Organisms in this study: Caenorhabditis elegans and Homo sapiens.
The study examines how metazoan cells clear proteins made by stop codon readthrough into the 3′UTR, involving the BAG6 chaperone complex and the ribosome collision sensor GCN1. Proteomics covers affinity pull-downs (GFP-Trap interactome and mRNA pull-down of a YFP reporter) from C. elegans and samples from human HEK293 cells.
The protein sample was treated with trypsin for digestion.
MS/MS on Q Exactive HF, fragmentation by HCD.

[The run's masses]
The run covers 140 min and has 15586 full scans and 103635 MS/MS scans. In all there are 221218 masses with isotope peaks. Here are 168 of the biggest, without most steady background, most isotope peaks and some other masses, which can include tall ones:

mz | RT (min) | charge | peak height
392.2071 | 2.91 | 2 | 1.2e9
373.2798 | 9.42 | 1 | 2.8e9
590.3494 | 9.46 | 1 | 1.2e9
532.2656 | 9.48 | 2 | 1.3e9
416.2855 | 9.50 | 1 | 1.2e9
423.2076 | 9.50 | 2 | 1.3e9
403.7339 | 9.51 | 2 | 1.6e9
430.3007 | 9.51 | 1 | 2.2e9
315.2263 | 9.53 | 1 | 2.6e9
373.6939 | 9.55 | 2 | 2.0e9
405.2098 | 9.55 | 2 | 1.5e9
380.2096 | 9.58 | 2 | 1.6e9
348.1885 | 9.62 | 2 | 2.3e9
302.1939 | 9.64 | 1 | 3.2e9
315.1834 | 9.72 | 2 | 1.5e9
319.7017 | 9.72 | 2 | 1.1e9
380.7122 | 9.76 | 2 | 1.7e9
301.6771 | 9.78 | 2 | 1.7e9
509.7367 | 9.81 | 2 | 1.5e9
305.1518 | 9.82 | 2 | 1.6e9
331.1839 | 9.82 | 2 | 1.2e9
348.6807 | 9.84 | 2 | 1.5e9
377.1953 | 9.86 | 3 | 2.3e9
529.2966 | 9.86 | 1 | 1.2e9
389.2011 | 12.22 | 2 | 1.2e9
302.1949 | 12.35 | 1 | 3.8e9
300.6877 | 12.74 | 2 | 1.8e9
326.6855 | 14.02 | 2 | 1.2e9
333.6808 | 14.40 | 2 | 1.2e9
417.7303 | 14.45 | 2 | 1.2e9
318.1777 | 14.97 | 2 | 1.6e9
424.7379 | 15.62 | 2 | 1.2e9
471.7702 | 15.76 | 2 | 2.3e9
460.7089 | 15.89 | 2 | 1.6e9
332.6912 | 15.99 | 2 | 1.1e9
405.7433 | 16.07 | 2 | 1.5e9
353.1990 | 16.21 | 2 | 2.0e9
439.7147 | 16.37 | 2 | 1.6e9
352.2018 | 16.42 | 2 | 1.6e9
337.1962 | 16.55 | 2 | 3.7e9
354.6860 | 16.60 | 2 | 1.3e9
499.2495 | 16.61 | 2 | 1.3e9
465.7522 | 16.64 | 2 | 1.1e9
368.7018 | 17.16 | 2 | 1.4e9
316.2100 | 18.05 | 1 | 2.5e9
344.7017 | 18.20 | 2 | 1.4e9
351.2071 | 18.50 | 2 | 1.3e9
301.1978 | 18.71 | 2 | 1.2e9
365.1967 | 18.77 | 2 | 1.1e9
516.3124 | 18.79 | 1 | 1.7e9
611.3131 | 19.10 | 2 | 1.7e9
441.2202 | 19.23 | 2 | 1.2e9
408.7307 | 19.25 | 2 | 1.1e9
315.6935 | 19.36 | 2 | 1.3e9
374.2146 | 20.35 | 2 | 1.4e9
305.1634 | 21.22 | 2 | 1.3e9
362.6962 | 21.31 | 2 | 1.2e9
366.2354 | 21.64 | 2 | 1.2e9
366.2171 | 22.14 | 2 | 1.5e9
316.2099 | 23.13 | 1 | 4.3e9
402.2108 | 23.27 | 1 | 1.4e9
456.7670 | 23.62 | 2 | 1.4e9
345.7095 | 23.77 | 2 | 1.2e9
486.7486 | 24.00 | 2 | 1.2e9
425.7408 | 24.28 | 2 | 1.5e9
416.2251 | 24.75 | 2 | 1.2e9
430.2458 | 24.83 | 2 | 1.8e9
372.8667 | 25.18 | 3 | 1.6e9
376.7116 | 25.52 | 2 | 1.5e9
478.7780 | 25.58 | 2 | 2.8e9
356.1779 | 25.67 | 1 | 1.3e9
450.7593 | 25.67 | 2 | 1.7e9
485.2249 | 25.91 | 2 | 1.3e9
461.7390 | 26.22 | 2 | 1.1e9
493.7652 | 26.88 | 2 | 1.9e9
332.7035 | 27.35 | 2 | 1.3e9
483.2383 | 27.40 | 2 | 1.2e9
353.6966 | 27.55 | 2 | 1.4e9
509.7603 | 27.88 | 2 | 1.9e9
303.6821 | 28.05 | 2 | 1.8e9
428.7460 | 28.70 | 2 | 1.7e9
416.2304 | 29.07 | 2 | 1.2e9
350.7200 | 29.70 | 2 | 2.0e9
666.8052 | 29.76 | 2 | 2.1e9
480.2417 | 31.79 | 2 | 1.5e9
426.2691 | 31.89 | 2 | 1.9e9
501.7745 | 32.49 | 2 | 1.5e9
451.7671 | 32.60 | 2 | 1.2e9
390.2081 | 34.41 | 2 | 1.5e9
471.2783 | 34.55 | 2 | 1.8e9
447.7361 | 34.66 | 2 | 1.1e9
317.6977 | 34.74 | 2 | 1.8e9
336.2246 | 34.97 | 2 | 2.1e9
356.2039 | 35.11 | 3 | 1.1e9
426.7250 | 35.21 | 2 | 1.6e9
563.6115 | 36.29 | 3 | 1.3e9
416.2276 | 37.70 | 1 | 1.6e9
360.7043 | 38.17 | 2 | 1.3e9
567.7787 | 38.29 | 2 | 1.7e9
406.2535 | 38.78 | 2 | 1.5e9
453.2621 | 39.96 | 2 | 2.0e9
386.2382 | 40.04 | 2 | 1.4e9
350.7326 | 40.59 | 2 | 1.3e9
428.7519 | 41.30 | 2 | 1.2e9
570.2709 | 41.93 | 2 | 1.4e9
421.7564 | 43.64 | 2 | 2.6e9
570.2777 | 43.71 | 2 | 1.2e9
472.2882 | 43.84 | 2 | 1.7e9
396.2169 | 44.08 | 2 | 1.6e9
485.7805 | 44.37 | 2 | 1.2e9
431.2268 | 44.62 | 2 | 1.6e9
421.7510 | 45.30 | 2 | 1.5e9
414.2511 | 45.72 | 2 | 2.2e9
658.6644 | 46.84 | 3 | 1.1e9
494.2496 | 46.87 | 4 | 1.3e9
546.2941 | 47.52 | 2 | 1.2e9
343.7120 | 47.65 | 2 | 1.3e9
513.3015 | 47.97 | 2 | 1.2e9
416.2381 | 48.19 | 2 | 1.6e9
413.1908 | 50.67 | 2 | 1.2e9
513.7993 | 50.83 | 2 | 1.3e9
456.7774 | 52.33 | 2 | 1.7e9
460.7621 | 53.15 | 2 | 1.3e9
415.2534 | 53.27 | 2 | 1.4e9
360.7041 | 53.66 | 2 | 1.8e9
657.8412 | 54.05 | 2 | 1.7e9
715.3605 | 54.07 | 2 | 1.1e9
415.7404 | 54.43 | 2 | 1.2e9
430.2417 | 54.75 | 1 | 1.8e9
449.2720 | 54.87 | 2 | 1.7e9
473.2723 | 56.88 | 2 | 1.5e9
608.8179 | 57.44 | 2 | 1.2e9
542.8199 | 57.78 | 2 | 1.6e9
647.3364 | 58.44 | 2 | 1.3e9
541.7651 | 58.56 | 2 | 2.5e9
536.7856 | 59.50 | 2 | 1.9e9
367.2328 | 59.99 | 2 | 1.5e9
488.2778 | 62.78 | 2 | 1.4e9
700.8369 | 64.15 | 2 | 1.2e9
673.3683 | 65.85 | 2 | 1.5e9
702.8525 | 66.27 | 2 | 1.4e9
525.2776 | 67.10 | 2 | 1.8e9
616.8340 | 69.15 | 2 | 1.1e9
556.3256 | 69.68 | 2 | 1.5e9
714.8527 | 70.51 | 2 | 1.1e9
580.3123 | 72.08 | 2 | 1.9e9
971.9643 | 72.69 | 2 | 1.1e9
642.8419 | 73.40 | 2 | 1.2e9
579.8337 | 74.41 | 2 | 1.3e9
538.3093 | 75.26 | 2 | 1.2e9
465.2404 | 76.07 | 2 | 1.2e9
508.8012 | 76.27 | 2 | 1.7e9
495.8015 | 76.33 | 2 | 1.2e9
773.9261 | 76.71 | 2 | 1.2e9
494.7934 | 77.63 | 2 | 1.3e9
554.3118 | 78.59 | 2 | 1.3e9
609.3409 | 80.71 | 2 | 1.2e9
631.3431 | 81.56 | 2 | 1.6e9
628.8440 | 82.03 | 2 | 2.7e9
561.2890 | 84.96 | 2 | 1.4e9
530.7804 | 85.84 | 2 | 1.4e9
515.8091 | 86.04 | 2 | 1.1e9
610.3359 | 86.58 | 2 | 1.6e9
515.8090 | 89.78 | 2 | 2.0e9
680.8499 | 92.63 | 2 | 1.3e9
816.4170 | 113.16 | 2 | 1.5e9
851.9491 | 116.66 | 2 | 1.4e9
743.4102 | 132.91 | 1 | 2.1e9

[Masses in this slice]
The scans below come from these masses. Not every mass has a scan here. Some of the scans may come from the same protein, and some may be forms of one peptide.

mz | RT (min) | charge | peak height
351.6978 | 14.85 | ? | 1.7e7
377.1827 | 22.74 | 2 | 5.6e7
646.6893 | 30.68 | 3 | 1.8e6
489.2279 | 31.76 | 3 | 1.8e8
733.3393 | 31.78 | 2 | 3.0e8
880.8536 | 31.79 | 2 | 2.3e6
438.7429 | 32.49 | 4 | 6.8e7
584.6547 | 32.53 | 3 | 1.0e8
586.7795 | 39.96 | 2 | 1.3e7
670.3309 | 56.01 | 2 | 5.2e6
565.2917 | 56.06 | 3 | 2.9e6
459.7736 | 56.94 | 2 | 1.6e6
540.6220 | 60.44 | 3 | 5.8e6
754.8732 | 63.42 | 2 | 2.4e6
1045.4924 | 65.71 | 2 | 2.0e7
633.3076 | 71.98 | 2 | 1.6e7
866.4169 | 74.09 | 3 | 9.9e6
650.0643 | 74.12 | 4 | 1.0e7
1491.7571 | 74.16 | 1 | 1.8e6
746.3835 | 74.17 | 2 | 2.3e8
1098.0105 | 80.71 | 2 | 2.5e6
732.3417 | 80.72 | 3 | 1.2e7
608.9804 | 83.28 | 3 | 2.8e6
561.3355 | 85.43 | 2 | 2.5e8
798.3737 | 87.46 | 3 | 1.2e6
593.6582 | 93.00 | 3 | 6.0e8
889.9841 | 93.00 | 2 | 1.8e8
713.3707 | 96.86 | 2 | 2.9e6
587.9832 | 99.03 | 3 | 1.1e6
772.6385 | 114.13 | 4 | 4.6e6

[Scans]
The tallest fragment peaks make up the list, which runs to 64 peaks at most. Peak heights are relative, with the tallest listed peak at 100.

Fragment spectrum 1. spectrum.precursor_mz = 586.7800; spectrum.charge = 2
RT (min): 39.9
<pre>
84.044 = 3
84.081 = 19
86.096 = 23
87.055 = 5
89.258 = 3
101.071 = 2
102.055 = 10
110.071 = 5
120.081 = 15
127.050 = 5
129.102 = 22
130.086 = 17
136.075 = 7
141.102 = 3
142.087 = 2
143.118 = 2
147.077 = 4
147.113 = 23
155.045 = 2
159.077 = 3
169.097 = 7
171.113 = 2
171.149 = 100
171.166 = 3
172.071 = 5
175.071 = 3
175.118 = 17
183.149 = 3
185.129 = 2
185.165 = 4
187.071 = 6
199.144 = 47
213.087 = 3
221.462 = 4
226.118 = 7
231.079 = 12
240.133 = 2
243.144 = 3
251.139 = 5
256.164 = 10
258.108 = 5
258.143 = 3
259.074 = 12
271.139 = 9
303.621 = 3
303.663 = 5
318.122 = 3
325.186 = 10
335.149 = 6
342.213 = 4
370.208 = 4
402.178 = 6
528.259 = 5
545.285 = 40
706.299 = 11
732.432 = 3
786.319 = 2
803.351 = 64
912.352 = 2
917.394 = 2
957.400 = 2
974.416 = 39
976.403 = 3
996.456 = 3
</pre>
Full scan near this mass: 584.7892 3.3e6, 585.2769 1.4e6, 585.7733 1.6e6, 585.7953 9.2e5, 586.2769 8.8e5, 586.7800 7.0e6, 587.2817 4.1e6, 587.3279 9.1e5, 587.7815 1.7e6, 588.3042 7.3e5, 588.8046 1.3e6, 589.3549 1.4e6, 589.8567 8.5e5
Sequences that fit: unassigned

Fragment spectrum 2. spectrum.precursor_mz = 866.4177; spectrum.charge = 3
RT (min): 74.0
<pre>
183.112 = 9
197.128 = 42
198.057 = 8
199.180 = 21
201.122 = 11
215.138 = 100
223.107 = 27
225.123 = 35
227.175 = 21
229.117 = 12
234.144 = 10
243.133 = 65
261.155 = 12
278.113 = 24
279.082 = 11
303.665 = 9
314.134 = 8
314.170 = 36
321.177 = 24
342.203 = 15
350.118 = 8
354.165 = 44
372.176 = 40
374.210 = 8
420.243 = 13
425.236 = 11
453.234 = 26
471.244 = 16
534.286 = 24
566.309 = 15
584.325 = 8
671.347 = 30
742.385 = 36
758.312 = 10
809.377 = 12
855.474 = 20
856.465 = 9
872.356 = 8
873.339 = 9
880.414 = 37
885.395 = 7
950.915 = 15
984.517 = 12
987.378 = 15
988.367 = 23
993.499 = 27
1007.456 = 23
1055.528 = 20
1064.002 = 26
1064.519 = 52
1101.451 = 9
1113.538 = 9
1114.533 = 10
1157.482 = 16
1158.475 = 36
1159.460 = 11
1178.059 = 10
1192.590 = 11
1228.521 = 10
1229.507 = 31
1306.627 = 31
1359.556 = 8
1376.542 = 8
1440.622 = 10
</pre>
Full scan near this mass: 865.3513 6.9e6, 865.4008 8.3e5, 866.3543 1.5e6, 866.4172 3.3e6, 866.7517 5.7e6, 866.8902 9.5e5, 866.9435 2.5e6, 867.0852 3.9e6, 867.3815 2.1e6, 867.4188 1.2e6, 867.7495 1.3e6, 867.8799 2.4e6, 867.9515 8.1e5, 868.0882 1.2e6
Sequences that fit:
* ELEVLLM[+15.9949]CNKSYCAEIAHNVSSK	99%
Source protein: Large ribosomal subunit protein eL32 (RPL32, P62910, Homo sapiens)
Annotation:
  215.138 a2+
  243.133 b2+
  354.165 b3-H2O+
  372.176 b3+
  314.170 internal-AEI
  742.385 y7+
  225.123 b2-H2O+
  671.347 y6+
  453.234 b4-H2O+
  1064.002 y19++
  534.286 y5+
  321.177 y3+
  1007.456 y18++
  227.175 internal-LL
  199.180 internal-LL-CO
  855.474 y8+
  471.244 b4+
  950.915 y17++
  342.203 internal-LEV
  566.309 b5-H2O+
  420.243 y4+
  229.117 internal-EV
  984.517 y9+
  201.122 internal-EV-CO
  234.144 y2+
  1178.059 y21++
  1113.538 y20++
  584.325 b5+
  374.210 internal-LLM[+15.9949]

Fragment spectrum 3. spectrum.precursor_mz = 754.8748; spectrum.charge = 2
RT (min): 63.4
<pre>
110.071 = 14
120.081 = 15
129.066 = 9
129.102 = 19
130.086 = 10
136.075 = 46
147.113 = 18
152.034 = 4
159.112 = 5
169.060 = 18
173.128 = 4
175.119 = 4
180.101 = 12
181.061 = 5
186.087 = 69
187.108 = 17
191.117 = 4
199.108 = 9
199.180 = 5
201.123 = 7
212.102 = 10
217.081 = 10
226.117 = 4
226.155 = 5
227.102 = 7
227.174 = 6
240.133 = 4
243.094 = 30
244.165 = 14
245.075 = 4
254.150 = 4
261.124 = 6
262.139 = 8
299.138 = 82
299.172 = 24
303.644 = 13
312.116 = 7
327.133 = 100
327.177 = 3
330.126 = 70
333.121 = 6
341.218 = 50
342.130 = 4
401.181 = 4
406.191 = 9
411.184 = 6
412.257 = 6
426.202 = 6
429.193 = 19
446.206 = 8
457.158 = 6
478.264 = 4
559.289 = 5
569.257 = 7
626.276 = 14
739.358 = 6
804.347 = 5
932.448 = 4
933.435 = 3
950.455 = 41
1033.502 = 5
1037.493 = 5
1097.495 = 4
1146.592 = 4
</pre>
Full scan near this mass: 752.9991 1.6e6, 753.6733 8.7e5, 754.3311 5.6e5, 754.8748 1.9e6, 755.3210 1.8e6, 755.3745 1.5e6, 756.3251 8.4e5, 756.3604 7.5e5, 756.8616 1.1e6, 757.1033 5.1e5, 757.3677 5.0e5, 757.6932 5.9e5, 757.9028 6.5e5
Sequences that fit:
* GQILM[+15.9949]PNIGYGSN[+0.9840]K	99%
Source protein: Large ribosomal subunit protein eL32 (RPL32, P62910, Homo sapiens)
Annotation:
  186.087 b2+
  136.075 Y immonium
  950.455 y9+
  299.172 b3+
  129.102 y1-H2O+
  147.113 y1+
  169.060 b2-NH3+
  626.276 y6+
  130.086 y1-NH3+
  406.191 y4+
  262.139 y2+
  569.257 y5+
  412.257 b4+
  739.358 y7+
  559.289 b5+
  1097.495 y10+
  932.448 y9-H2O+
  933.435 y9-NH3+

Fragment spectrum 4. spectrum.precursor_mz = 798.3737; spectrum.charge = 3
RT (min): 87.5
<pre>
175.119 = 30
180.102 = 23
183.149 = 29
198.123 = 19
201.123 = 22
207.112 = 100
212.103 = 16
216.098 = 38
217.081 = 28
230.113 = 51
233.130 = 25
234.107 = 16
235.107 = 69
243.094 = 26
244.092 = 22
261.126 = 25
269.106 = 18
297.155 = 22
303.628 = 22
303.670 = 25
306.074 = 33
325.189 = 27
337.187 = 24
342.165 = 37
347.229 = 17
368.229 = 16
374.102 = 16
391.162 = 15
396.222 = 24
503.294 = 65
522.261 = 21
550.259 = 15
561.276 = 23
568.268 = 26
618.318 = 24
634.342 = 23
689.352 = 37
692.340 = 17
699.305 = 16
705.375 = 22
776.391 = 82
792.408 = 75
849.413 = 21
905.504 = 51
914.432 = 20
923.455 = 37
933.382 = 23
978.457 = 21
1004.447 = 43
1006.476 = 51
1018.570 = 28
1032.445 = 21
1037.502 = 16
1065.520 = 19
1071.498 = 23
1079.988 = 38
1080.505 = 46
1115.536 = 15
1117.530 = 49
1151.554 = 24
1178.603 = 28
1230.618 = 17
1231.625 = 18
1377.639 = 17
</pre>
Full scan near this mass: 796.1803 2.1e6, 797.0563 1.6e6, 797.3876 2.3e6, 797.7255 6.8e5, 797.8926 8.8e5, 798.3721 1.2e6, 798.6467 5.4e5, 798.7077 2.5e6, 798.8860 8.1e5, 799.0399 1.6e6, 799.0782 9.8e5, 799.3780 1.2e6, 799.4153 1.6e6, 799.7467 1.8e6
Sequences that fit:
* YAFGQETNVPLNNFSADQVTR, carrying a sodium ion in place of a proton (+21.982 Da) at an undetermined site	90%
Source protein: NADH dehydrogenase [ubiquinone] 1 alpha subcomplex subunit 2 (NDUFA2, O43678, Homo sapiens)
Annotation:
  207.112 a2+
  776.391 y7+
  235.107 b2+
  503.294 y4+
  1006.476 y18++
  1004.447 a9+
  923.455 y8+
  689.352 y6+
  175.119 y1+
  325.189 internal-PLN
  618.318 y5+
  1151.554 y10+
  1071.498 y19-NH3++
  933.382 b8+
  1032.445 b9+
  1037.502 y9+
  1115.536 y20++

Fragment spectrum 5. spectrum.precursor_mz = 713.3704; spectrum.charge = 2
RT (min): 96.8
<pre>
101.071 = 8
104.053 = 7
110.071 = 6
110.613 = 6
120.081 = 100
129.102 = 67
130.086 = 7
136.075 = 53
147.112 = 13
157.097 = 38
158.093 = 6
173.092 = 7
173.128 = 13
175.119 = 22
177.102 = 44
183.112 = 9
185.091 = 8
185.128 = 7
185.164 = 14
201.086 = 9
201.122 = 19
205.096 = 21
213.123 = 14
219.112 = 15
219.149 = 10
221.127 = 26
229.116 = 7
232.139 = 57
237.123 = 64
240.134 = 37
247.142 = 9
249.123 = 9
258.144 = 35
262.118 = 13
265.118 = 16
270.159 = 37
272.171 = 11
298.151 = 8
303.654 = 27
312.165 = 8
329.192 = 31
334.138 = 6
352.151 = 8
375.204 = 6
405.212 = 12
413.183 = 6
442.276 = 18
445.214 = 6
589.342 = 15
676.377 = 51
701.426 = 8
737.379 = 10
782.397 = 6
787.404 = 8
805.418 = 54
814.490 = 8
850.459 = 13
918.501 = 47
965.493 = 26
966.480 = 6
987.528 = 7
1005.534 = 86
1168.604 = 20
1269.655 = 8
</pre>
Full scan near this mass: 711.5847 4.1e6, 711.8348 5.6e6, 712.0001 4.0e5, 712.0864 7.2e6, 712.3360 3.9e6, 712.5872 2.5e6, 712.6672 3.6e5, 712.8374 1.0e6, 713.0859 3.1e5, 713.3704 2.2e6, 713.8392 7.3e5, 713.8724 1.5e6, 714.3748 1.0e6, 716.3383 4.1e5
Sequences that fit:
* GVTYSLESFLGPR	99%
Source protein: Phosphatidylserine decarboxylase proenzyme, mitochondrial (PISD, Q9UG56, Homo sapiens)
Annotation:
  120.081 F immonium
  1005.534 y9+
  129.102 a2+
  237.123 internal-TY-CO
  805.418 y7+
  136.075 Y immonium
  676.377 y6+
  918.501 y8+
  157.097 b2+
  240.134 b3-H2O+
  258.144 b3+
  329.192 y3+
  175.119 y1+
  1168.604 y10+
  201.122 internal-VT
  442.276 y4+
  265.118 internal-TY
  589.342 y5+
  173.128 internal-VT-CO
  405.212 internal-SFLG
  272.171 y2+
  183.112 internal-VT-H2O
  352.151 internal-TYS
  1269.655 y11+
  312.165 y3-NH3+
  787.404 y7-H2O+
  987.528 y9-H2O+
  158.093 y1-NH3+
  334.138 internal-TYS-H2O

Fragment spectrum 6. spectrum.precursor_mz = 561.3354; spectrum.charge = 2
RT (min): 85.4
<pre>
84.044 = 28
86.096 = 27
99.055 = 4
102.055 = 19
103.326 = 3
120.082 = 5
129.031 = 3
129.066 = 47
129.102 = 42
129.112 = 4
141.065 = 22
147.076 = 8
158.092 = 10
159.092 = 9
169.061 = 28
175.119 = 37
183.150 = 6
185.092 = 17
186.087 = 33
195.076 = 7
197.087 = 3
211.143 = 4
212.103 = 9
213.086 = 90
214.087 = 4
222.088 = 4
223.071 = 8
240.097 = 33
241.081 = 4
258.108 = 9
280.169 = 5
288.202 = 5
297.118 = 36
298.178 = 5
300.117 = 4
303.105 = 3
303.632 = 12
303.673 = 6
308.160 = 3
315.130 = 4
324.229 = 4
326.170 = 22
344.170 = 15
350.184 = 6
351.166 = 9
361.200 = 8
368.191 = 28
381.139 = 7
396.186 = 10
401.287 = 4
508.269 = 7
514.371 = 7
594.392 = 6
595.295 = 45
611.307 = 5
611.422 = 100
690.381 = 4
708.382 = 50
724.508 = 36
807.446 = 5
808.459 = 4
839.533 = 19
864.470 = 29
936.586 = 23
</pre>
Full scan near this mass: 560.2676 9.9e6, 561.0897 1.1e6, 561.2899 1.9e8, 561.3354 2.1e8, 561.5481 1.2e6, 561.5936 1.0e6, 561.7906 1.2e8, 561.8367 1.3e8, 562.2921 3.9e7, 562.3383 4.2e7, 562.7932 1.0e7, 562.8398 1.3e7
Sequences that fit:
* ANPDLPILIR	99%
Source protein: NADH dehydrogenase [ubiquinone] 1 alpha subcomplex subunit 2 (NDUFA2, O43678, Homo sapiens)
Annotation:
  611.422 y5+
  175.119 y1+
  724.508 y6+
  186.087 b2+
  169.061 b2-NH3+
  86.096 L/I immonium
  936.586 y8+
  326.170 internal-PDL
  839.533 y7+
  158.092 a2+
  381.139 b4-NH3+
  514.371 y4+
  594.392 y5-NH3+
  288.202 y2+
  401.287 y3+
  129.112 R immonium
  324.229 internal-LPI
Another precursor seems to contribute: EQGVLSFWR (2+, m/z 561.29): b2+ 258.108, b3+ 315.130, y2+ 361.200, y3+ 508.269, y4+ 595.295, y5+ 708.382, y6+ 807.446, y7+ 864.470

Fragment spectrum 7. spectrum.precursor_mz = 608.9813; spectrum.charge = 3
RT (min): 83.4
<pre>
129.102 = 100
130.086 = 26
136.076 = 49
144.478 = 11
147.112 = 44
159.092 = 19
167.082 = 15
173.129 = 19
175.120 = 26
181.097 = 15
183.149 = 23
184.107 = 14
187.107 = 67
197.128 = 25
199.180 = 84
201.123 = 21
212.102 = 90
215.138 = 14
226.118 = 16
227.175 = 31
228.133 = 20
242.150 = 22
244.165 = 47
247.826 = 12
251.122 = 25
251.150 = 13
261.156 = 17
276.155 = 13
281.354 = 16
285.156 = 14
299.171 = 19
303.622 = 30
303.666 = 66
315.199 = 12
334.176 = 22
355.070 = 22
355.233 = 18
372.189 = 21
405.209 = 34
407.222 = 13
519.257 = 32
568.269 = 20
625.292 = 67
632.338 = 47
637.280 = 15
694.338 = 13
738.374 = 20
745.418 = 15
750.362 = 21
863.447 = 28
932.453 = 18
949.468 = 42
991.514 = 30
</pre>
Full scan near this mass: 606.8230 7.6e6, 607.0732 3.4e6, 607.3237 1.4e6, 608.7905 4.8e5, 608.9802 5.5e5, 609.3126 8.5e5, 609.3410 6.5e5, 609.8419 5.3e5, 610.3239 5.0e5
Sequences that fit:
* FK[+58.0055]GQILMPNIGYGSNK	75%
Source protein: Large ribosomal subunit protein eL32 (RPL32, P62910, Homo sapiens), if the peptide is right
Annotation:
  129.102 y1-H2O+
  625.292 y6+
  136.076 Y immonium
  632.338 b5+
  147.112 y1+
  949.468 y9+
  405.209 y4+
  519.257 b4+
  130.086 y1-NH3+
  251.122 b4-H2O++
  334.176 b2+
  372.189 internal-K[+58.0055]GQ
  738.374 y7+
  568.269 y5+
  299.171 internal-GQI
  355.233 internal-QIL
  932.453 y9-NH3+
  261.156 y2+
  745.418 b6+
  285.156 internal-NIG

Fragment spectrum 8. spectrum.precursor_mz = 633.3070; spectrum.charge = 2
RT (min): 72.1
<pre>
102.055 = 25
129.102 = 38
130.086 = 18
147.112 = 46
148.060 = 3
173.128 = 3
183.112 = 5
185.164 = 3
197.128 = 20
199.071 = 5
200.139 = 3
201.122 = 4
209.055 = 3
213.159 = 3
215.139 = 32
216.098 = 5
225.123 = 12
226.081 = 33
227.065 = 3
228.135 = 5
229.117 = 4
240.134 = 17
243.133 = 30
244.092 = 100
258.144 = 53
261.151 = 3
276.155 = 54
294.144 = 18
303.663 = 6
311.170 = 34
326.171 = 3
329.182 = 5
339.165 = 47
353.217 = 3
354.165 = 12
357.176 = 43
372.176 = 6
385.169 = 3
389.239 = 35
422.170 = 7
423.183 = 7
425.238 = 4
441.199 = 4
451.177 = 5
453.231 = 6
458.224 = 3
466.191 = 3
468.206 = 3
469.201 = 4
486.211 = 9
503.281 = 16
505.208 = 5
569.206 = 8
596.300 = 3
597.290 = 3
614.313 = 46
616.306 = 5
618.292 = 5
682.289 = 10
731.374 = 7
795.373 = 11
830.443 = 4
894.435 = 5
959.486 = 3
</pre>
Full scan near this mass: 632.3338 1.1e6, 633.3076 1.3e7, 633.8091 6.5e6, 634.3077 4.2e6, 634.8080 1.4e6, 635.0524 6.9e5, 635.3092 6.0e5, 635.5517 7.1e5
Sequences that fit:
* ELEVLLM[+15.9949]C[+57.0215]N[+0.9840]K	99%
Source protein: Large ribosomal subunit protein eL32 (RPL32, P62910, Homo sapiens)
Annotation:
  147.112 y1+
  129.102 y1-H2O+
  215.139 a2+
  243.133 b2+
  102.055 a1+
  130.086 y1-NH3+
  225.123 b2-H2O+
  354.165 b3-H2O+
  795.373 y6+
  682.289 y5+
  569.206 y4+
  731.374 y6-CH4SO+
  422.170 y3+
  372.176 b3+
  453.231 b4-H2O+
  618.292 y5-CH4SO+
  505.208 y4-CH4SO+
  894.435 y7+
  830.443 y7-CH4SO+
  959.486 y8-CH4SO+

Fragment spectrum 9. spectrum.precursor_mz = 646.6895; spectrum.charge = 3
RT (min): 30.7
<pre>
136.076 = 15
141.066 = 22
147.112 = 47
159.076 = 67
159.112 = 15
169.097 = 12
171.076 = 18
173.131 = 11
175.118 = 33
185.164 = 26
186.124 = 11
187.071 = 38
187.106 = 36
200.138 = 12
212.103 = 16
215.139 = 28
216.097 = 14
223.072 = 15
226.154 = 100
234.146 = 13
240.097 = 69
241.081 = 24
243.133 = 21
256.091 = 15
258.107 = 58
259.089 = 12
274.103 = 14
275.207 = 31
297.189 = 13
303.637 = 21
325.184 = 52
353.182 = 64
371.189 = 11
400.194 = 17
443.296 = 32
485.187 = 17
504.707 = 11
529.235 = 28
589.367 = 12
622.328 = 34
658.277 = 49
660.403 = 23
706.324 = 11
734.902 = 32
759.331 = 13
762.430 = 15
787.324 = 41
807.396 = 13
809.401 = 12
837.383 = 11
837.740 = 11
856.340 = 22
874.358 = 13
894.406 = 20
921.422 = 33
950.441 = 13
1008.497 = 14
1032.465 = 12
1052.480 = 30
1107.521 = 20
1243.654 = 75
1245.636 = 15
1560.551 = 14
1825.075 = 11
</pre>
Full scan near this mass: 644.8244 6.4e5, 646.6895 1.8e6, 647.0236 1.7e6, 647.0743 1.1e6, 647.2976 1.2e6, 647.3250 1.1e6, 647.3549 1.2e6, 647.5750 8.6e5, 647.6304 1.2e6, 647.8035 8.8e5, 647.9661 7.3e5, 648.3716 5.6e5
Sequences that fit:
* EQIVPKPEEEVAQK[+58.0055]KK	70%
Source protein: Large ribosomal subunit protein uL22 (RPL17, P18621, Homo sapiens), if the peptide is right
Annotation:
  1243.654 y10+
  240.097 b2-H2O+
  353.182 b3-H2O+
  258.107 b2+
  147.112 y1+
  622.328 y10++
  443.296 y3-H2O+
  734.902 y12++
  275.207 y2+
  241.081 b2-NH3+
  660.403 y5+
  485.187 internal-PEEE
  589.367 y4+
  371.189 b3+

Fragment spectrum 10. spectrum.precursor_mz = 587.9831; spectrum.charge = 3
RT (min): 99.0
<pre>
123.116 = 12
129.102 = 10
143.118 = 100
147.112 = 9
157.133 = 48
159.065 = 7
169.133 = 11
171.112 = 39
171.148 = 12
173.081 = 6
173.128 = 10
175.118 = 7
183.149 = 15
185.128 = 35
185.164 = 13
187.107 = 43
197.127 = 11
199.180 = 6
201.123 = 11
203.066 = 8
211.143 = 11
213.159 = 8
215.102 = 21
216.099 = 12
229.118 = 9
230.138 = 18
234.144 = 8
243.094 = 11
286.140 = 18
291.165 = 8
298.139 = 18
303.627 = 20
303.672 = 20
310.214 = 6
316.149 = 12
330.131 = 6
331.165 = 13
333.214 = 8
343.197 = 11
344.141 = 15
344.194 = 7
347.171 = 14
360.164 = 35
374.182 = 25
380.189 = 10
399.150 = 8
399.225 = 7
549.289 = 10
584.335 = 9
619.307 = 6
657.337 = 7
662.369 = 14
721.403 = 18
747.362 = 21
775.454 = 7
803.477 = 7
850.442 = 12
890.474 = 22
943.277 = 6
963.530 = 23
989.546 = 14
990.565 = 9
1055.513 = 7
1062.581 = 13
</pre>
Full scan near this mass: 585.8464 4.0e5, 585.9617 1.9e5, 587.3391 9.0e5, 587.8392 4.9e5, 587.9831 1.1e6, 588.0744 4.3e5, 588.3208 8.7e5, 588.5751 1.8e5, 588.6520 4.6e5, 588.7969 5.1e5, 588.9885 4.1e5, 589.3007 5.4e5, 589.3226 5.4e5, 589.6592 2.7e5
Sequences that fit:
* GLDVDSLVIEHIQVN[-17.0265]K	65%
* GLDVDSLVIEHIQ[-17.0265]VNK	5%
The doubt is over which residue is modified.
Source protein: Large ribosomal subunit protein uL22 (RPL17, P18621, Homo sapiens), if the peptide is right
Annotation for the first candidate:
  143.118 a2+
  171.112 b2+
  963.530 y8+
  298.139 internal-DSL-H2O
  286.140 b3+
  721.403 y6+
  1062.581 y9+
  316.149 internal-DSL
  850.442 y7+
  343.197 y3+
  129.102 y1-H2O+
  380.189 internal-IEH
  147.112 y1+
  584.335 y5+
  330.131 internal-DVD

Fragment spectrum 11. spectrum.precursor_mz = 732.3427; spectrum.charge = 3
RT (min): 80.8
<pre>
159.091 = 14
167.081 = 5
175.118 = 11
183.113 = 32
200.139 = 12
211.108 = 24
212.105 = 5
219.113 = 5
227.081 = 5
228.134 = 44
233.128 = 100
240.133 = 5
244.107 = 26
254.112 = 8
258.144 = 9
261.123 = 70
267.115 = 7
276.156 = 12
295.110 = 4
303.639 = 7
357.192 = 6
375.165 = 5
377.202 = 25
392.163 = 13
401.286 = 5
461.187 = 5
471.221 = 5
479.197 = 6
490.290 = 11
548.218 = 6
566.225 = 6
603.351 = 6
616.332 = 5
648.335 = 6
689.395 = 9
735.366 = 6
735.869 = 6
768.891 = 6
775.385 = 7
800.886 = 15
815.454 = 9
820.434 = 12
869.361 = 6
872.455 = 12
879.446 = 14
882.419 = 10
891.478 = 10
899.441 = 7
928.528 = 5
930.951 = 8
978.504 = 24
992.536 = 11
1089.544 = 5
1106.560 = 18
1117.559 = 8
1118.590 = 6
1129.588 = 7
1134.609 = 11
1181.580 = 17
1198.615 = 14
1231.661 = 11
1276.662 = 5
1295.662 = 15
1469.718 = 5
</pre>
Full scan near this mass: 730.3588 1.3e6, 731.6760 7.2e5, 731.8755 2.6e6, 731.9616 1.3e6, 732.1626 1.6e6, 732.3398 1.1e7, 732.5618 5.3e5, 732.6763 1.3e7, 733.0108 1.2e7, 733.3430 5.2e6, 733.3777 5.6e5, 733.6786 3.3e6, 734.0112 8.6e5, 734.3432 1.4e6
Sequences that fit:
* INPYM[+15.9949]SSPC[+57.0215]HIEM[+15.9949]ILTEK	90%
Source protein: Large ribosomal subunit protein uL22 (RPL17, P18621, Homo sapiens)
Annotation:
  228.134 b2+
  377.202 y3+
  211.108 b2-NH3+
  879.446 y7+
  200.139 a2+
  276.156 y2+
  992.536 y8+
  490.290 y4+
  815.454 y7-CH4SO+
  258.144 y2-H2O+
  1129.588 y9+
  928.528 y8-CH4SO+
  471.221 b4-NH3+
  375.165 internal-NPY

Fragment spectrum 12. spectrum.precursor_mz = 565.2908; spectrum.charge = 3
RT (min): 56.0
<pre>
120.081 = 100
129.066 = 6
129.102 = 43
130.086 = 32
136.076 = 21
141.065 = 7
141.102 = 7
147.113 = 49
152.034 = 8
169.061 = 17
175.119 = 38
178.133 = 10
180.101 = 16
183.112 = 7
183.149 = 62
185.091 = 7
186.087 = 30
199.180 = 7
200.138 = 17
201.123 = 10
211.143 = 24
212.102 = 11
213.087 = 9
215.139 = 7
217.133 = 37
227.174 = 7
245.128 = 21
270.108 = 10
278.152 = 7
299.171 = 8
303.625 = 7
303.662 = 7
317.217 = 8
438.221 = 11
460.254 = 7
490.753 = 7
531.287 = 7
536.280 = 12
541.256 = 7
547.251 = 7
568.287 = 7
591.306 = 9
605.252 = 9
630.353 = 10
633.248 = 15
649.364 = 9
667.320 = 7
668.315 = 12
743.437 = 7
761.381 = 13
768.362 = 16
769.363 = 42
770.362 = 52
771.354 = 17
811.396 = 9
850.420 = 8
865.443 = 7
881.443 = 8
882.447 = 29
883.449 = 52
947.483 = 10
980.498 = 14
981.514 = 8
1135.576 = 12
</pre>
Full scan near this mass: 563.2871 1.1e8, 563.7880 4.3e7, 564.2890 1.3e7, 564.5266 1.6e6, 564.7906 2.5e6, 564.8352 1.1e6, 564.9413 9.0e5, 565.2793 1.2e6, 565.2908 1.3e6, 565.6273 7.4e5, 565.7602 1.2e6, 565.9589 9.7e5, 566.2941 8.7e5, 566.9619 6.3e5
Sequences that fit:
* GQILM[+15.9949]PNIGYGSNK[+58.0055]K	35%
Source protein: Large ribosomal subunit protein eL32 (RPL32, P62910, Homo sapiens), if the peptide is right
Annotation:
  147.113 y1+
  129.102 y1-H2O+
  130.086 y1-NH3+
  186.087 b2+
  136.076 Y immonium
  169.061 b2-NH3+
  1135.576 y10+
  811.396 y7+
  591.306 y5+
  299.171 b3+
  568.287 y10++

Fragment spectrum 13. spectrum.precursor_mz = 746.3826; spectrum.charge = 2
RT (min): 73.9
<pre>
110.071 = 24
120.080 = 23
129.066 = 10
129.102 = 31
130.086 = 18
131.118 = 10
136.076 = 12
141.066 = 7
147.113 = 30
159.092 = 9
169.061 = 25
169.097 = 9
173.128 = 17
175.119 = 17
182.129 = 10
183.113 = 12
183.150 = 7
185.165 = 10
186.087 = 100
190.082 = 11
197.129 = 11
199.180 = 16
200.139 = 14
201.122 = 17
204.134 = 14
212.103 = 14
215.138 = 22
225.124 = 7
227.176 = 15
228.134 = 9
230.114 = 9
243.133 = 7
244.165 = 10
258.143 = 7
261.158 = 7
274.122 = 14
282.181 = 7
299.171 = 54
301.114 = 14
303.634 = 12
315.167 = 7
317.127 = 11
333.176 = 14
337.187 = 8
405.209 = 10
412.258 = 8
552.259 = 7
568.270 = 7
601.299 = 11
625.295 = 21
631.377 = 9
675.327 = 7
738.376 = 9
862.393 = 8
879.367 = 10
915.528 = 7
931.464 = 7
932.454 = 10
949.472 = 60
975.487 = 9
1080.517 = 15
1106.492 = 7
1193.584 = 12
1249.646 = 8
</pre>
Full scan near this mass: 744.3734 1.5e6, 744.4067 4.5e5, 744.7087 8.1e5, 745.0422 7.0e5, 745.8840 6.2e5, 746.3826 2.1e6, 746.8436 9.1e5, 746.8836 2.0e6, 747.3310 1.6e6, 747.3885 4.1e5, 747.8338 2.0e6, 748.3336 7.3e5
Against scan 3, the neutral mass is about 16.98 Da lighter. The peaks in common include that scan's b2+, b3+, b4+ and y1+. Shifted by that mass: that scan's y10+ to 1080.517.
Sequences that fit:
* GQILMPNIGYGSNK	99%
Source protein: Large ribosomal subunit protein eL32 (RPL32, P62910, Homo sapiens)
Annotation:
  186.087 b2+
  949.472 y9+
  299.171 b3+
  129.102 y1-H2O+
  147.113 y1+
  169.061 b2-NH3+
  625.295 y6+
  130.086 y1-NH3+
  199.180 internal-IL-CO
  1080.517 y10+
  227.176 internal-IL
  200.139 internal-NI-CO
  212.103 internal-PN
  136.076 Y immonium
  1193.584 y11+
  405.209 y4+
  932.454 y9-NH3+
  738.376 y7+
  228.134 internal-NI
  412.258 b4+
  568.270 y5+
  261.158 y2+
  931.464 y9-H2O+

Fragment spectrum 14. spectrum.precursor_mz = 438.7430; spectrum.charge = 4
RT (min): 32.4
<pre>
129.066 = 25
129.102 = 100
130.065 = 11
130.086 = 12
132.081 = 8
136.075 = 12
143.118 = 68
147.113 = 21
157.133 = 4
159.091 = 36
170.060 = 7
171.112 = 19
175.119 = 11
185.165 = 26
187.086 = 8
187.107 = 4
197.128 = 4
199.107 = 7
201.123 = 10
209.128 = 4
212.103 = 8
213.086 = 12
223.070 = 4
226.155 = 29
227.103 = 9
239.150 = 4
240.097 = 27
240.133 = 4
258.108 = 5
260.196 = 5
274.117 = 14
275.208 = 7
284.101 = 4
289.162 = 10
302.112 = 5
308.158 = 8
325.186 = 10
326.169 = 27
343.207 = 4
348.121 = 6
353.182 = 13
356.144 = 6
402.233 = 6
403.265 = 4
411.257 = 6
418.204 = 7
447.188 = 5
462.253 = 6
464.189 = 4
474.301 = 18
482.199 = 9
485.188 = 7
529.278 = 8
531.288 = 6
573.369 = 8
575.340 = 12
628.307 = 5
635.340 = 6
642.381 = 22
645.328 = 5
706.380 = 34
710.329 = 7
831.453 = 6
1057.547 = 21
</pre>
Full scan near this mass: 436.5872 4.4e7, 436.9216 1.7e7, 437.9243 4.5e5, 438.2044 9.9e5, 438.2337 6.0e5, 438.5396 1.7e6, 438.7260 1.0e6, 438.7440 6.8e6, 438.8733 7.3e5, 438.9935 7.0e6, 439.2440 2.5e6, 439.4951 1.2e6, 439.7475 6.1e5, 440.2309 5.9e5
Sequences that fit:
* EQIVPKPEEEVAQKK	99%
Source protein: Large ribosomal subunit protein uL22 (RPL17, P18621, Homo sapiens)
Annotation:
  129.102 y1-H2O+
  240.097 b2-H2O+
  147.113 y1+
  1057.547 y9+
  474.301 y4+
  353.182 b3-H2O+
  130.086 y1-NH3+
  529.278 y9++
  573.369 y5+
  275.208 y2+
  831.453 y7+
  258.108 b2+
  403.265 y3+

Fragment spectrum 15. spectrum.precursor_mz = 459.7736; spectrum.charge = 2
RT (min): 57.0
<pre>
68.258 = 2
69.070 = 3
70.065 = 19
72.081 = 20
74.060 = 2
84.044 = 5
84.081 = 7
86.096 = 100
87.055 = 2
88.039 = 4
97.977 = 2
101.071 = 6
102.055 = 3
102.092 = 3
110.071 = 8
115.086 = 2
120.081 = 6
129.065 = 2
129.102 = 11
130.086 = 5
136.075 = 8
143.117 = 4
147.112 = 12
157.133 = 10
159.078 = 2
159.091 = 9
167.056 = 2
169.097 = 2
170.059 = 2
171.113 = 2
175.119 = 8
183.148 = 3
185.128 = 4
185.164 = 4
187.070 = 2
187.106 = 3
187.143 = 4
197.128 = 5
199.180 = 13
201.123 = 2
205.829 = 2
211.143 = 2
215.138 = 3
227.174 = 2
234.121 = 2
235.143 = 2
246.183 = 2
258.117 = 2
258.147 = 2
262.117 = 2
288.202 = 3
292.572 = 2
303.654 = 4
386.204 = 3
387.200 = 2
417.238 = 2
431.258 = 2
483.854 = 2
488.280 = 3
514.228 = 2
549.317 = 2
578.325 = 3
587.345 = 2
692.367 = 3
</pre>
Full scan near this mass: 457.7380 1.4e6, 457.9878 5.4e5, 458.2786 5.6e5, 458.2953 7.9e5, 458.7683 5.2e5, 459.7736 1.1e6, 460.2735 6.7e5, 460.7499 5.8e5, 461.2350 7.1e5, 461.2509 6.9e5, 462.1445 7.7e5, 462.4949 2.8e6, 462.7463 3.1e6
Sequences that fit:
* ILNFGQVK	55%
* ILFNNAVK	10%
More than one peptide fits the precursor and some of the fragments.
Source protein: Phosphatidylserine decarboxylase proenzyme, mitochondrial (PISD, Q9UG56, Homo sapiens), if the peptide is right
Annotation for the first candidate:
  86.096 L/I immonium
  72.081 V immonium
  199.180 a2+
  147.112 y1+
  129.102 y1-H2O+
  84.081 K-NH3 immonium
  120.081 F immonium
  101.071 Q immonium
  84.044 Q-NH3 immonium
  130.086 y1-NH3+
  488.280 b4+
  692.367 y6+
  578.325 y5+
  87.055 N immonium
  262.117 internal-NF
  227.174 b2+
  431.258 y4+
  246.183 y2+
  234.121 internal-NF-CO

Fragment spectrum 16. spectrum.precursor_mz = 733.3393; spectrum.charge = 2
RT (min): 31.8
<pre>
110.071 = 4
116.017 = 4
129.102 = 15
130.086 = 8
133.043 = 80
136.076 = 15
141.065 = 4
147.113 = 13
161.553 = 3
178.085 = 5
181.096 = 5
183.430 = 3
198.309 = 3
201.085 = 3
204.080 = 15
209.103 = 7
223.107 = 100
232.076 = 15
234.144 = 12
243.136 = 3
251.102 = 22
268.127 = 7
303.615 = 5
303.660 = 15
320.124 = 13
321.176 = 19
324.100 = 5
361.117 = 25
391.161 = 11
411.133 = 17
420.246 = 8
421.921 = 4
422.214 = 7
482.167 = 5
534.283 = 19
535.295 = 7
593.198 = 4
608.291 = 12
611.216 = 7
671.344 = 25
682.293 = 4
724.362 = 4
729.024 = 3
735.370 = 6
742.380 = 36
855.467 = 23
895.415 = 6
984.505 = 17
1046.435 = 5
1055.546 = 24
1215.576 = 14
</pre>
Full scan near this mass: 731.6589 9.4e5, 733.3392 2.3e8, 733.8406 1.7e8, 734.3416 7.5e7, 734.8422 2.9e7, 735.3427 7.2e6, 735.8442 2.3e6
Against scan 2, the neutral mass is about 1131.57 Da lighter. The peaks in common include scan 2's y2+, y3+, y4+, y5+, y6+, y7+, y8+ and y9+.
Sequences that fit:
* SYC[+57.0215]AEIAHNVSSK	99%
Source protein: Large ribosomal subunit protein eL32 (RPL32, P62910, Homo sapiens)
Annotation:
  223.107 a2+
  133.043 C(cam) immonium
  742.380 y7+
  361.117 internal-C[+57.0215]AE
  671.344 y6+
  1055.546 y10+
  855.467 y8+
  251.102 b2+
  534.283 y5+
  321.176 y3+
  411.133 b3+
  984.505 y9+
  232.076 internal-C[+57.0215]A
  129.102 y1-H2O+
  204.080 internal-C[+57.0215]A-CO
  136.076 Y immonium
  1215.576 y11+
  147.113 y1+
  234.144 y2+
  608.291 y11++
  420.246 y4+
  130.086 y1-NH3+
  422.214 internal-AHNV
  209.103 internal-AH
  611.216 b5+
  482.167 b4+
  1046.435 b9+
  324.100 internal-YC[+57.0215]
  593.198 b5-H2O+
  110.071 H immonium
  201.085 internal-AE
  243.136 internal-EI

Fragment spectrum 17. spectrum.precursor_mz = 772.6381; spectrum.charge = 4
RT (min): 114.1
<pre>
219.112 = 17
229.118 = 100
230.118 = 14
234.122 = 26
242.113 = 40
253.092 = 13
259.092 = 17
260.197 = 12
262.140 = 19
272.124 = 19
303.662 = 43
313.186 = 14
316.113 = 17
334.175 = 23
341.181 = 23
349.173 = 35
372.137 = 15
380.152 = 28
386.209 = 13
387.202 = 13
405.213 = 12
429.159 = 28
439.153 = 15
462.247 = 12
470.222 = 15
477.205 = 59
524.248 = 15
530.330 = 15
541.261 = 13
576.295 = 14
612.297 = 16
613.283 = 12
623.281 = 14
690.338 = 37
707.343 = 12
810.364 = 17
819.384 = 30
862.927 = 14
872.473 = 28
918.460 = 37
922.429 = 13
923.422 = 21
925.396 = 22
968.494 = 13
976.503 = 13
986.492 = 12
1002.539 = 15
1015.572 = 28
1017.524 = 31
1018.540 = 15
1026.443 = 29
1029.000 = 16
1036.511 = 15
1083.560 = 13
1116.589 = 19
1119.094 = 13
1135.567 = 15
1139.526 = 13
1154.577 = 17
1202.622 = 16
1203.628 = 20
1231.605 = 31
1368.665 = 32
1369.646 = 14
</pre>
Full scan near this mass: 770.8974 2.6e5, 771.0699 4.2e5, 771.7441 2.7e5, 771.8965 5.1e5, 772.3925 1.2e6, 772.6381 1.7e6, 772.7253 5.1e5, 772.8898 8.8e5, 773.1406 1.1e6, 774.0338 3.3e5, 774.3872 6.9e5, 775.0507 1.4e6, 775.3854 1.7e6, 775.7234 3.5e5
Sequences that fit:
* DLIDEGHAATQLVN[+0.9840]QLHDVVVENNLSDK	50%
* DLIDEGHAATQLVNQLHDVVVENNLSDK picked at isotope +1	20%
* DLIDEGHAATQLVNQ[+0.9840]LHDVVVENNLSDK	20%
Source protein: Replication factor C subunit 4 (RFC4, P35249, Homo sapiens)
Annotation for the first candidate:
  229.118 b2+
  918.460 y8+
  690.338 y6+
  349.173 y3+
  1368.665 y12+
  1017.524 y9+
  1231.605 y11+
  819.384 y7+
  262.140 y2+
  1116.589 y10+
  1154.577 y21++
  576.295 y5+
  862.927 y15++
  922.429 b9+
  1119.094 y20++
  1083.560 y19++
  462.247 y4+
  986.492 b18++

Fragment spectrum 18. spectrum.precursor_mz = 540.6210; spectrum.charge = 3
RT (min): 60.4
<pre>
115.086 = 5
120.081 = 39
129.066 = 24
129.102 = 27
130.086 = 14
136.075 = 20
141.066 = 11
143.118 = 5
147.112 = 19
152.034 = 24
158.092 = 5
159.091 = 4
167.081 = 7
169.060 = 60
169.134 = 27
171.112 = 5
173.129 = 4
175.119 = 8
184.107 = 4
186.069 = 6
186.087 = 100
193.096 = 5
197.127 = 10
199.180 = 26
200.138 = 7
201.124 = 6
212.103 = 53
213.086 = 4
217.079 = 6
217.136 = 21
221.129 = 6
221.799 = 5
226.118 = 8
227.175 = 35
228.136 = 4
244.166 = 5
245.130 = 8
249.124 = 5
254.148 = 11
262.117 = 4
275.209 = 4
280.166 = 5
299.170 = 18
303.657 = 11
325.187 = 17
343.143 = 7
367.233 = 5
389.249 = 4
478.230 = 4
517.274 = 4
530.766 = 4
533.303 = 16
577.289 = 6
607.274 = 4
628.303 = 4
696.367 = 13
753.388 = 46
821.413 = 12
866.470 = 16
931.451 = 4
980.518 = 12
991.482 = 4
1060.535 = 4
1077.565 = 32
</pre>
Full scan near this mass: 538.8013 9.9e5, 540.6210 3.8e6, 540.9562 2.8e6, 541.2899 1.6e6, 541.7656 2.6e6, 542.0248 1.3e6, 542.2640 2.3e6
Relative to scan 13, this peptide measures about 128.09 Da heavier. The peaks in common include that scan's b2+, b3+ and y1+. Moved by the same mass: that scan's y2+ to 389.249 (y3+ here), y4+ to 533.303 (y5+ here), y5+ to 696.367 (y6+ here), y6+ to 753.388 (y7+ here), y7+ to 866.470 (y8+ here).
Sequences that fit:
* GQILMPNIGYGSNKK	99%
Source protein: Large ribosomal subunit protein eL32 (RPL32, P62910, Homo sapiens)
Annotation:
  186.087 b2+
  169.060 b2-NH3+
  212.103 internal-PN
  753.388 y7+
  227.175 internal-IL
  1077.565 y10+
  129.102 y1-H2O+
  199.180 internal-IL-CO
  217.136 internal-LM-CO
  136.075 Y immonium
  147.112 y1+
  299.170 b3+
  325.187 internal-PNI
  866.470 y8+
  533.303 y5+
  130.086 y1-NH3+
  696.367 y6+
  980.518 y9+
  245.130 internal-LM
  343.143 internal-MPN
  143.118 internal-IG-CO
  158.092 a2+
  171.112 internal-IG
  275.209 y2+
  184.107 internal-PN-CO
  1060.535 y10-NH3+
  389.249 y3+

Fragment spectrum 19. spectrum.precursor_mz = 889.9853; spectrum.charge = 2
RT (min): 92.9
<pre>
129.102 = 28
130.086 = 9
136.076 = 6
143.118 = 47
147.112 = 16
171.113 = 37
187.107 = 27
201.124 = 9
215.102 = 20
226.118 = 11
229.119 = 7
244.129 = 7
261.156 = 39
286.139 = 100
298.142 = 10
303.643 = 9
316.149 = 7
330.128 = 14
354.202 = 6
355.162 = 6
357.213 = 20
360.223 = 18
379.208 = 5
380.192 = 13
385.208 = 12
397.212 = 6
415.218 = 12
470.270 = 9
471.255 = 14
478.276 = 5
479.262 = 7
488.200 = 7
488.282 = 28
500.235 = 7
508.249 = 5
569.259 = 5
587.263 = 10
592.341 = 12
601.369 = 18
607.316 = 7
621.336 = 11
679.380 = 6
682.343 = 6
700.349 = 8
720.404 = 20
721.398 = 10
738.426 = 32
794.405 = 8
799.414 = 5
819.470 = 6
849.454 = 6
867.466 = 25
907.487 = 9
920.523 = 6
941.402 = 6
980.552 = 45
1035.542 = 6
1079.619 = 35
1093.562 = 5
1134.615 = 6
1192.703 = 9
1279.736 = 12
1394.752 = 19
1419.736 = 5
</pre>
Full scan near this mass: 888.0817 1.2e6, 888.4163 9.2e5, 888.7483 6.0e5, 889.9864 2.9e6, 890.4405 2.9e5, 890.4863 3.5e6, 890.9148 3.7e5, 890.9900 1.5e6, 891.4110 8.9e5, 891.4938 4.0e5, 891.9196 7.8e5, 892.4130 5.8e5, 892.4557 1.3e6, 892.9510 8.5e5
Sequences that fit:
* GLDVDSLVIEHIQVNK	99%
Source protein: Large ribosomal subunit protein uL22 (RPL17, P18621, Homo sapiens)
Annotation:
  286.139 b3+
  143.118 a2+
  980.552 y8+
  261.156 y2+
  171.113 b2+
  1079.619 y9+
  738.426 y6+
  488.282 y4+
  129.102 y1-H2O+
  187.107 internal-DV-CO
  867.466 y7+
  357.213 a4+
  215.102 internal-DV
  1394.752 y12+
  360.223 y3+
  601.369 y5+
  147.112 y1+
  330.128 internal-DVD
  471.255 y4-NH3+
  380.192 internal-IEH
  1279.736 y11+
  415.218 internal-VDSL
  385.208 b4+
  721.398 y6-NH3+
  587.263 b6+
  298.142 internal-DSL-H2O
  470.270 y4-H2O+
  1192.703 y10+
  130.086 y1-NH3+
  201.124 internal-SL
  700.349 b7+
  479.262 internal-VIEH
  244.129 y2-NH3+
  316.149 internal-DSL
  229.119 internal-LD
  500.235 b5+
  849.454 y7-H2O+
  682.343 b7-H2O+
  379.208 internal-HIQ
  508.249 internal-EHIQ
  478.276 internal-HIQV
  569.259 b6-H2O+
  1419.736 b13+
  799.414 b8+

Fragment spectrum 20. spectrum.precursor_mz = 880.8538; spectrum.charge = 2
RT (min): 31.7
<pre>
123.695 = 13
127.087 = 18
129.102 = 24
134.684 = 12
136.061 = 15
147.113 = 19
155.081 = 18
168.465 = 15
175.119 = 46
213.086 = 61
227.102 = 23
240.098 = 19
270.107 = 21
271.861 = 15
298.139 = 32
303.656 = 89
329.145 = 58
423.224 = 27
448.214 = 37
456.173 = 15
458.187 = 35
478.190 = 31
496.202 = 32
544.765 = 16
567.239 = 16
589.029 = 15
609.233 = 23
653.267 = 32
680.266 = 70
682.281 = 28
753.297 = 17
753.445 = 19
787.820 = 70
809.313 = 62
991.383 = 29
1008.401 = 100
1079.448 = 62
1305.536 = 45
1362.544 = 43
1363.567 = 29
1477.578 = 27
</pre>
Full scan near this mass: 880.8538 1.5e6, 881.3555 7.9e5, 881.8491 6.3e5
Sequences that fit: no reliable match

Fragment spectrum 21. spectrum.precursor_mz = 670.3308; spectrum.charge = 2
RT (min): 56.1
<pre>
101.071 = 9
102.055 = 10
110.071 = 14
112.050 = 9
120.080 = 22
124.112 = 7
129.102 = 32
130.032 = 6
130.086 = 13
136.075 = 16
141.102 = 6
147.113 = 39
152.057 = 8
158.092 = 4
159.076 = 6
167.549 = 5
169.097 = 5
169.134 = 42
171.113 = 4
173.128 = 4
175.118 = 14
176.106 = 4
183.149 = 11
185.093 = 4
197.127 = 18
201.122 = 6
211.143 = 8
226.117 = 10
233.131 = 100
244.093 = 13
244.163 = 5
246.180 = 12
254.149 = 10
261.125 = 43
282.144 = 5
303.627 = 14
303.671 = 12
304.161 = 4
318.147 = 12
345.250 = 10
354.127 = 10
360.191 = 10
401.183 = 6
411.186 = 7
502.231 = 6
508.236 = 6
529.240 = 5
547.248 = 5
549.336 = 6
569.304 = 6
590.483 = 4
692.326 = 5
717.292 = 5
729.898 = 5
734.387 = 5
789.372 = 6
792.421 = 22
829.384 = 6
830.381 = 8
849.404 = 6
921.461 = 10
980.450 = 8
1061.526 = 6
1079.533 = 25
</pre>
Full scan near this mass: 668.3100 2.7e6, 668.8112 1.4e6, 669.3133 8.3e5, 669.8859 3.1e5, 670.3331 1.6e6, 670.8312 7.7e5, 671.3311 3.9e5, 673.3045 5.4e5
Sequences that fit:
* M[+15.9949]LGTEGGEGFVVK	99%
Source protein: Heterogeneous nuclear ribonucleoprotein H (HNRNPH1, P31943, Homo sapiens)
Annotation:
  233.131 a2+
  261.125 b2+
  147.113 y1+
  129.102 y1-H2O+
  1079.533 y11+
  792.421 y8+
  120.080 F immonium
  197.127 b2-CH4SO+
  244.093 internal-EGG
  130.086 y1-NH3+
  318.147 b3+
  246.180 y2+
  921.461 y9+
  254.149 b3-CH4SO+
  345.250 y3+
  102.055 E immonium
  549.336 y5+
  1061.526 y11-H2O+
  159.076 internal-GT
  401.183 b4-H2O+
  171.113 internal-LG

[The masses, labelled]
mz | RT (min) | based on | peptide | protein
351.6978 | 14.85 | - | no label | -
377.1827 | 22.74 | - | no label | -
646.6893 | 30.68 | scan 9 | EQIVPKPEEEVAQK[+58.0055]KK (uncertain) | RPL17, if the peptide is right
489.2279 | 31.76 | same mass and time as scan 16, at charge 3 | SYC[+57.0215]AEIAHNVSSK | RPL32
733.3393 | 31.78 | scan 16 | SYC[+57.0215]AEIAHNVSSK | RPL32
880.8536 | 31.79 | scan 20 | no label | -
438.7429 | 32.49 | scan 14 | EQIVPKPEEEVAQKK | RPL17
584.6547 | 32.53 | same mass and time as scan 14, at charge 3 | EQIVPKPEEEVAQKK | RPL17
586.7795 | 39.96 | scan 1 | no label | -
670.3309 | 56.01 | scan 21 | M[+15.9949]LGTEGGEGFVVK | HNRNPH1
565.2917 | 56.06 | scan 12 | GQILM[+15.9949]PNIGYGSNK[+58.0055]K (only a guess) | RPL32, if the peptide is right
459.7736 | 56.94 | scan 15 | ILNFGQVK (uncertain) | PISD, if the peptide is right
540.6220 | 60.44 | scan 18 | GQILMPNIGYGSNKK | RPL32
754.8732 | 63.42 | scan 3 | GQILM[+15.9949]PNIGYGSN[+0.9840]K | RPL32
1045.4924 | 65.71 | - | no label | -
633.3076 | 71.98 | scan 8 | ELEVLLM[+15.9949]C[+57.0215]N[+0.9840]K | RPL32
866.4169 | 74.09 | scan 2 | ELEVLLM[+15.9949]CNKSYCAEIAHNVSSK | RPL32
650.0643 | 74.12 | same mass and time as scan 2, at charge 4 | ELEVLLM[+15.9949]CNKSYCAEIAHNVSSK | RPL32
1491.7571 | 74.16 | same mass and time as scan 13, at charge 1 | GQILMPNIGYGSNK | RPL32
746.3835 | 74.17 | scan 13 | GQILMPNIGYGSNK | RPL32
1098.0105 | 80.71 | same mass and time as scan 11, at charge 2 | INPYM[+15.9949]SSPC[+57.0215]HIEM[+15.9949]ILTEK | RPL17
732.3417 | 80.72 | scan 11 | INPYM[+15.9949]SSPC[+57.0215]HIEM[+15.9949]ILTEK | RPL17
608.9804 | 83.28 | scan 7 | FK[+58.0055]GQILMPNIGYGSNK (uncertain) | RPL32, if the peptide is right
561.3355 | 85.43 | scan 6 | ANPDLPILIR | NDUFA2
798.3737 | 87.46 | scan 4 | YAFGQETNVPLNNFSADQVTR + a sodium ion in place of a proton (+21.982 Da) (site open) | NDUFA2
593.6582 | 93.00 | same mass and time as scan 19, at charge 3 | GLDVDSLVIEHIQVNK | RPL17
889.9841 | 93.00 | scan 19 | GLDVDSLVIEHIQVNK | RPL17
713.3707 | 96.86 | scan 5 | GVTYSLESFLGPR | PISD
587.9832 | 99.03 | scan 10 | GLDVDSLVIEHIQVN[-17.0265]K (uncertain) | RPL17, if the peptide is right
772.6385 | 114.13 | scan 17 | DLIDEGHAATQLVN[+0.9840]QLHDVVVENNLSDK (modification uncertain) | RFC4

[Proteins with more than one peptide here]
- Scans 2, 3, 8, 13, 16 and 18: 5 peptides of Large ribosomal subunit protein eL32 (RPL32, P62910, Homo sapiens). These scans cover residues 51-65 and 84-106 of its 135 residues. Scans 7 and 12 may belong here too.
- Scans 4 and 6: 2 peptides of NADH dehydrogenase [ubiquinone] 1 alpha subcomplex subunit 2 (NDUFA2, O43678, Homo sapiens). These scans cover residues 47-56 and 69-89 of its 99 residues.
- Scans 11, 14 and 19: 3 peptides of Large ribosomal subunit protein uL22 (RPL17, P18621, Homo sapiens). These scans cover residues 106-121 and 136-168 of its 184 residues. Scans 9 and 10 may belong here too.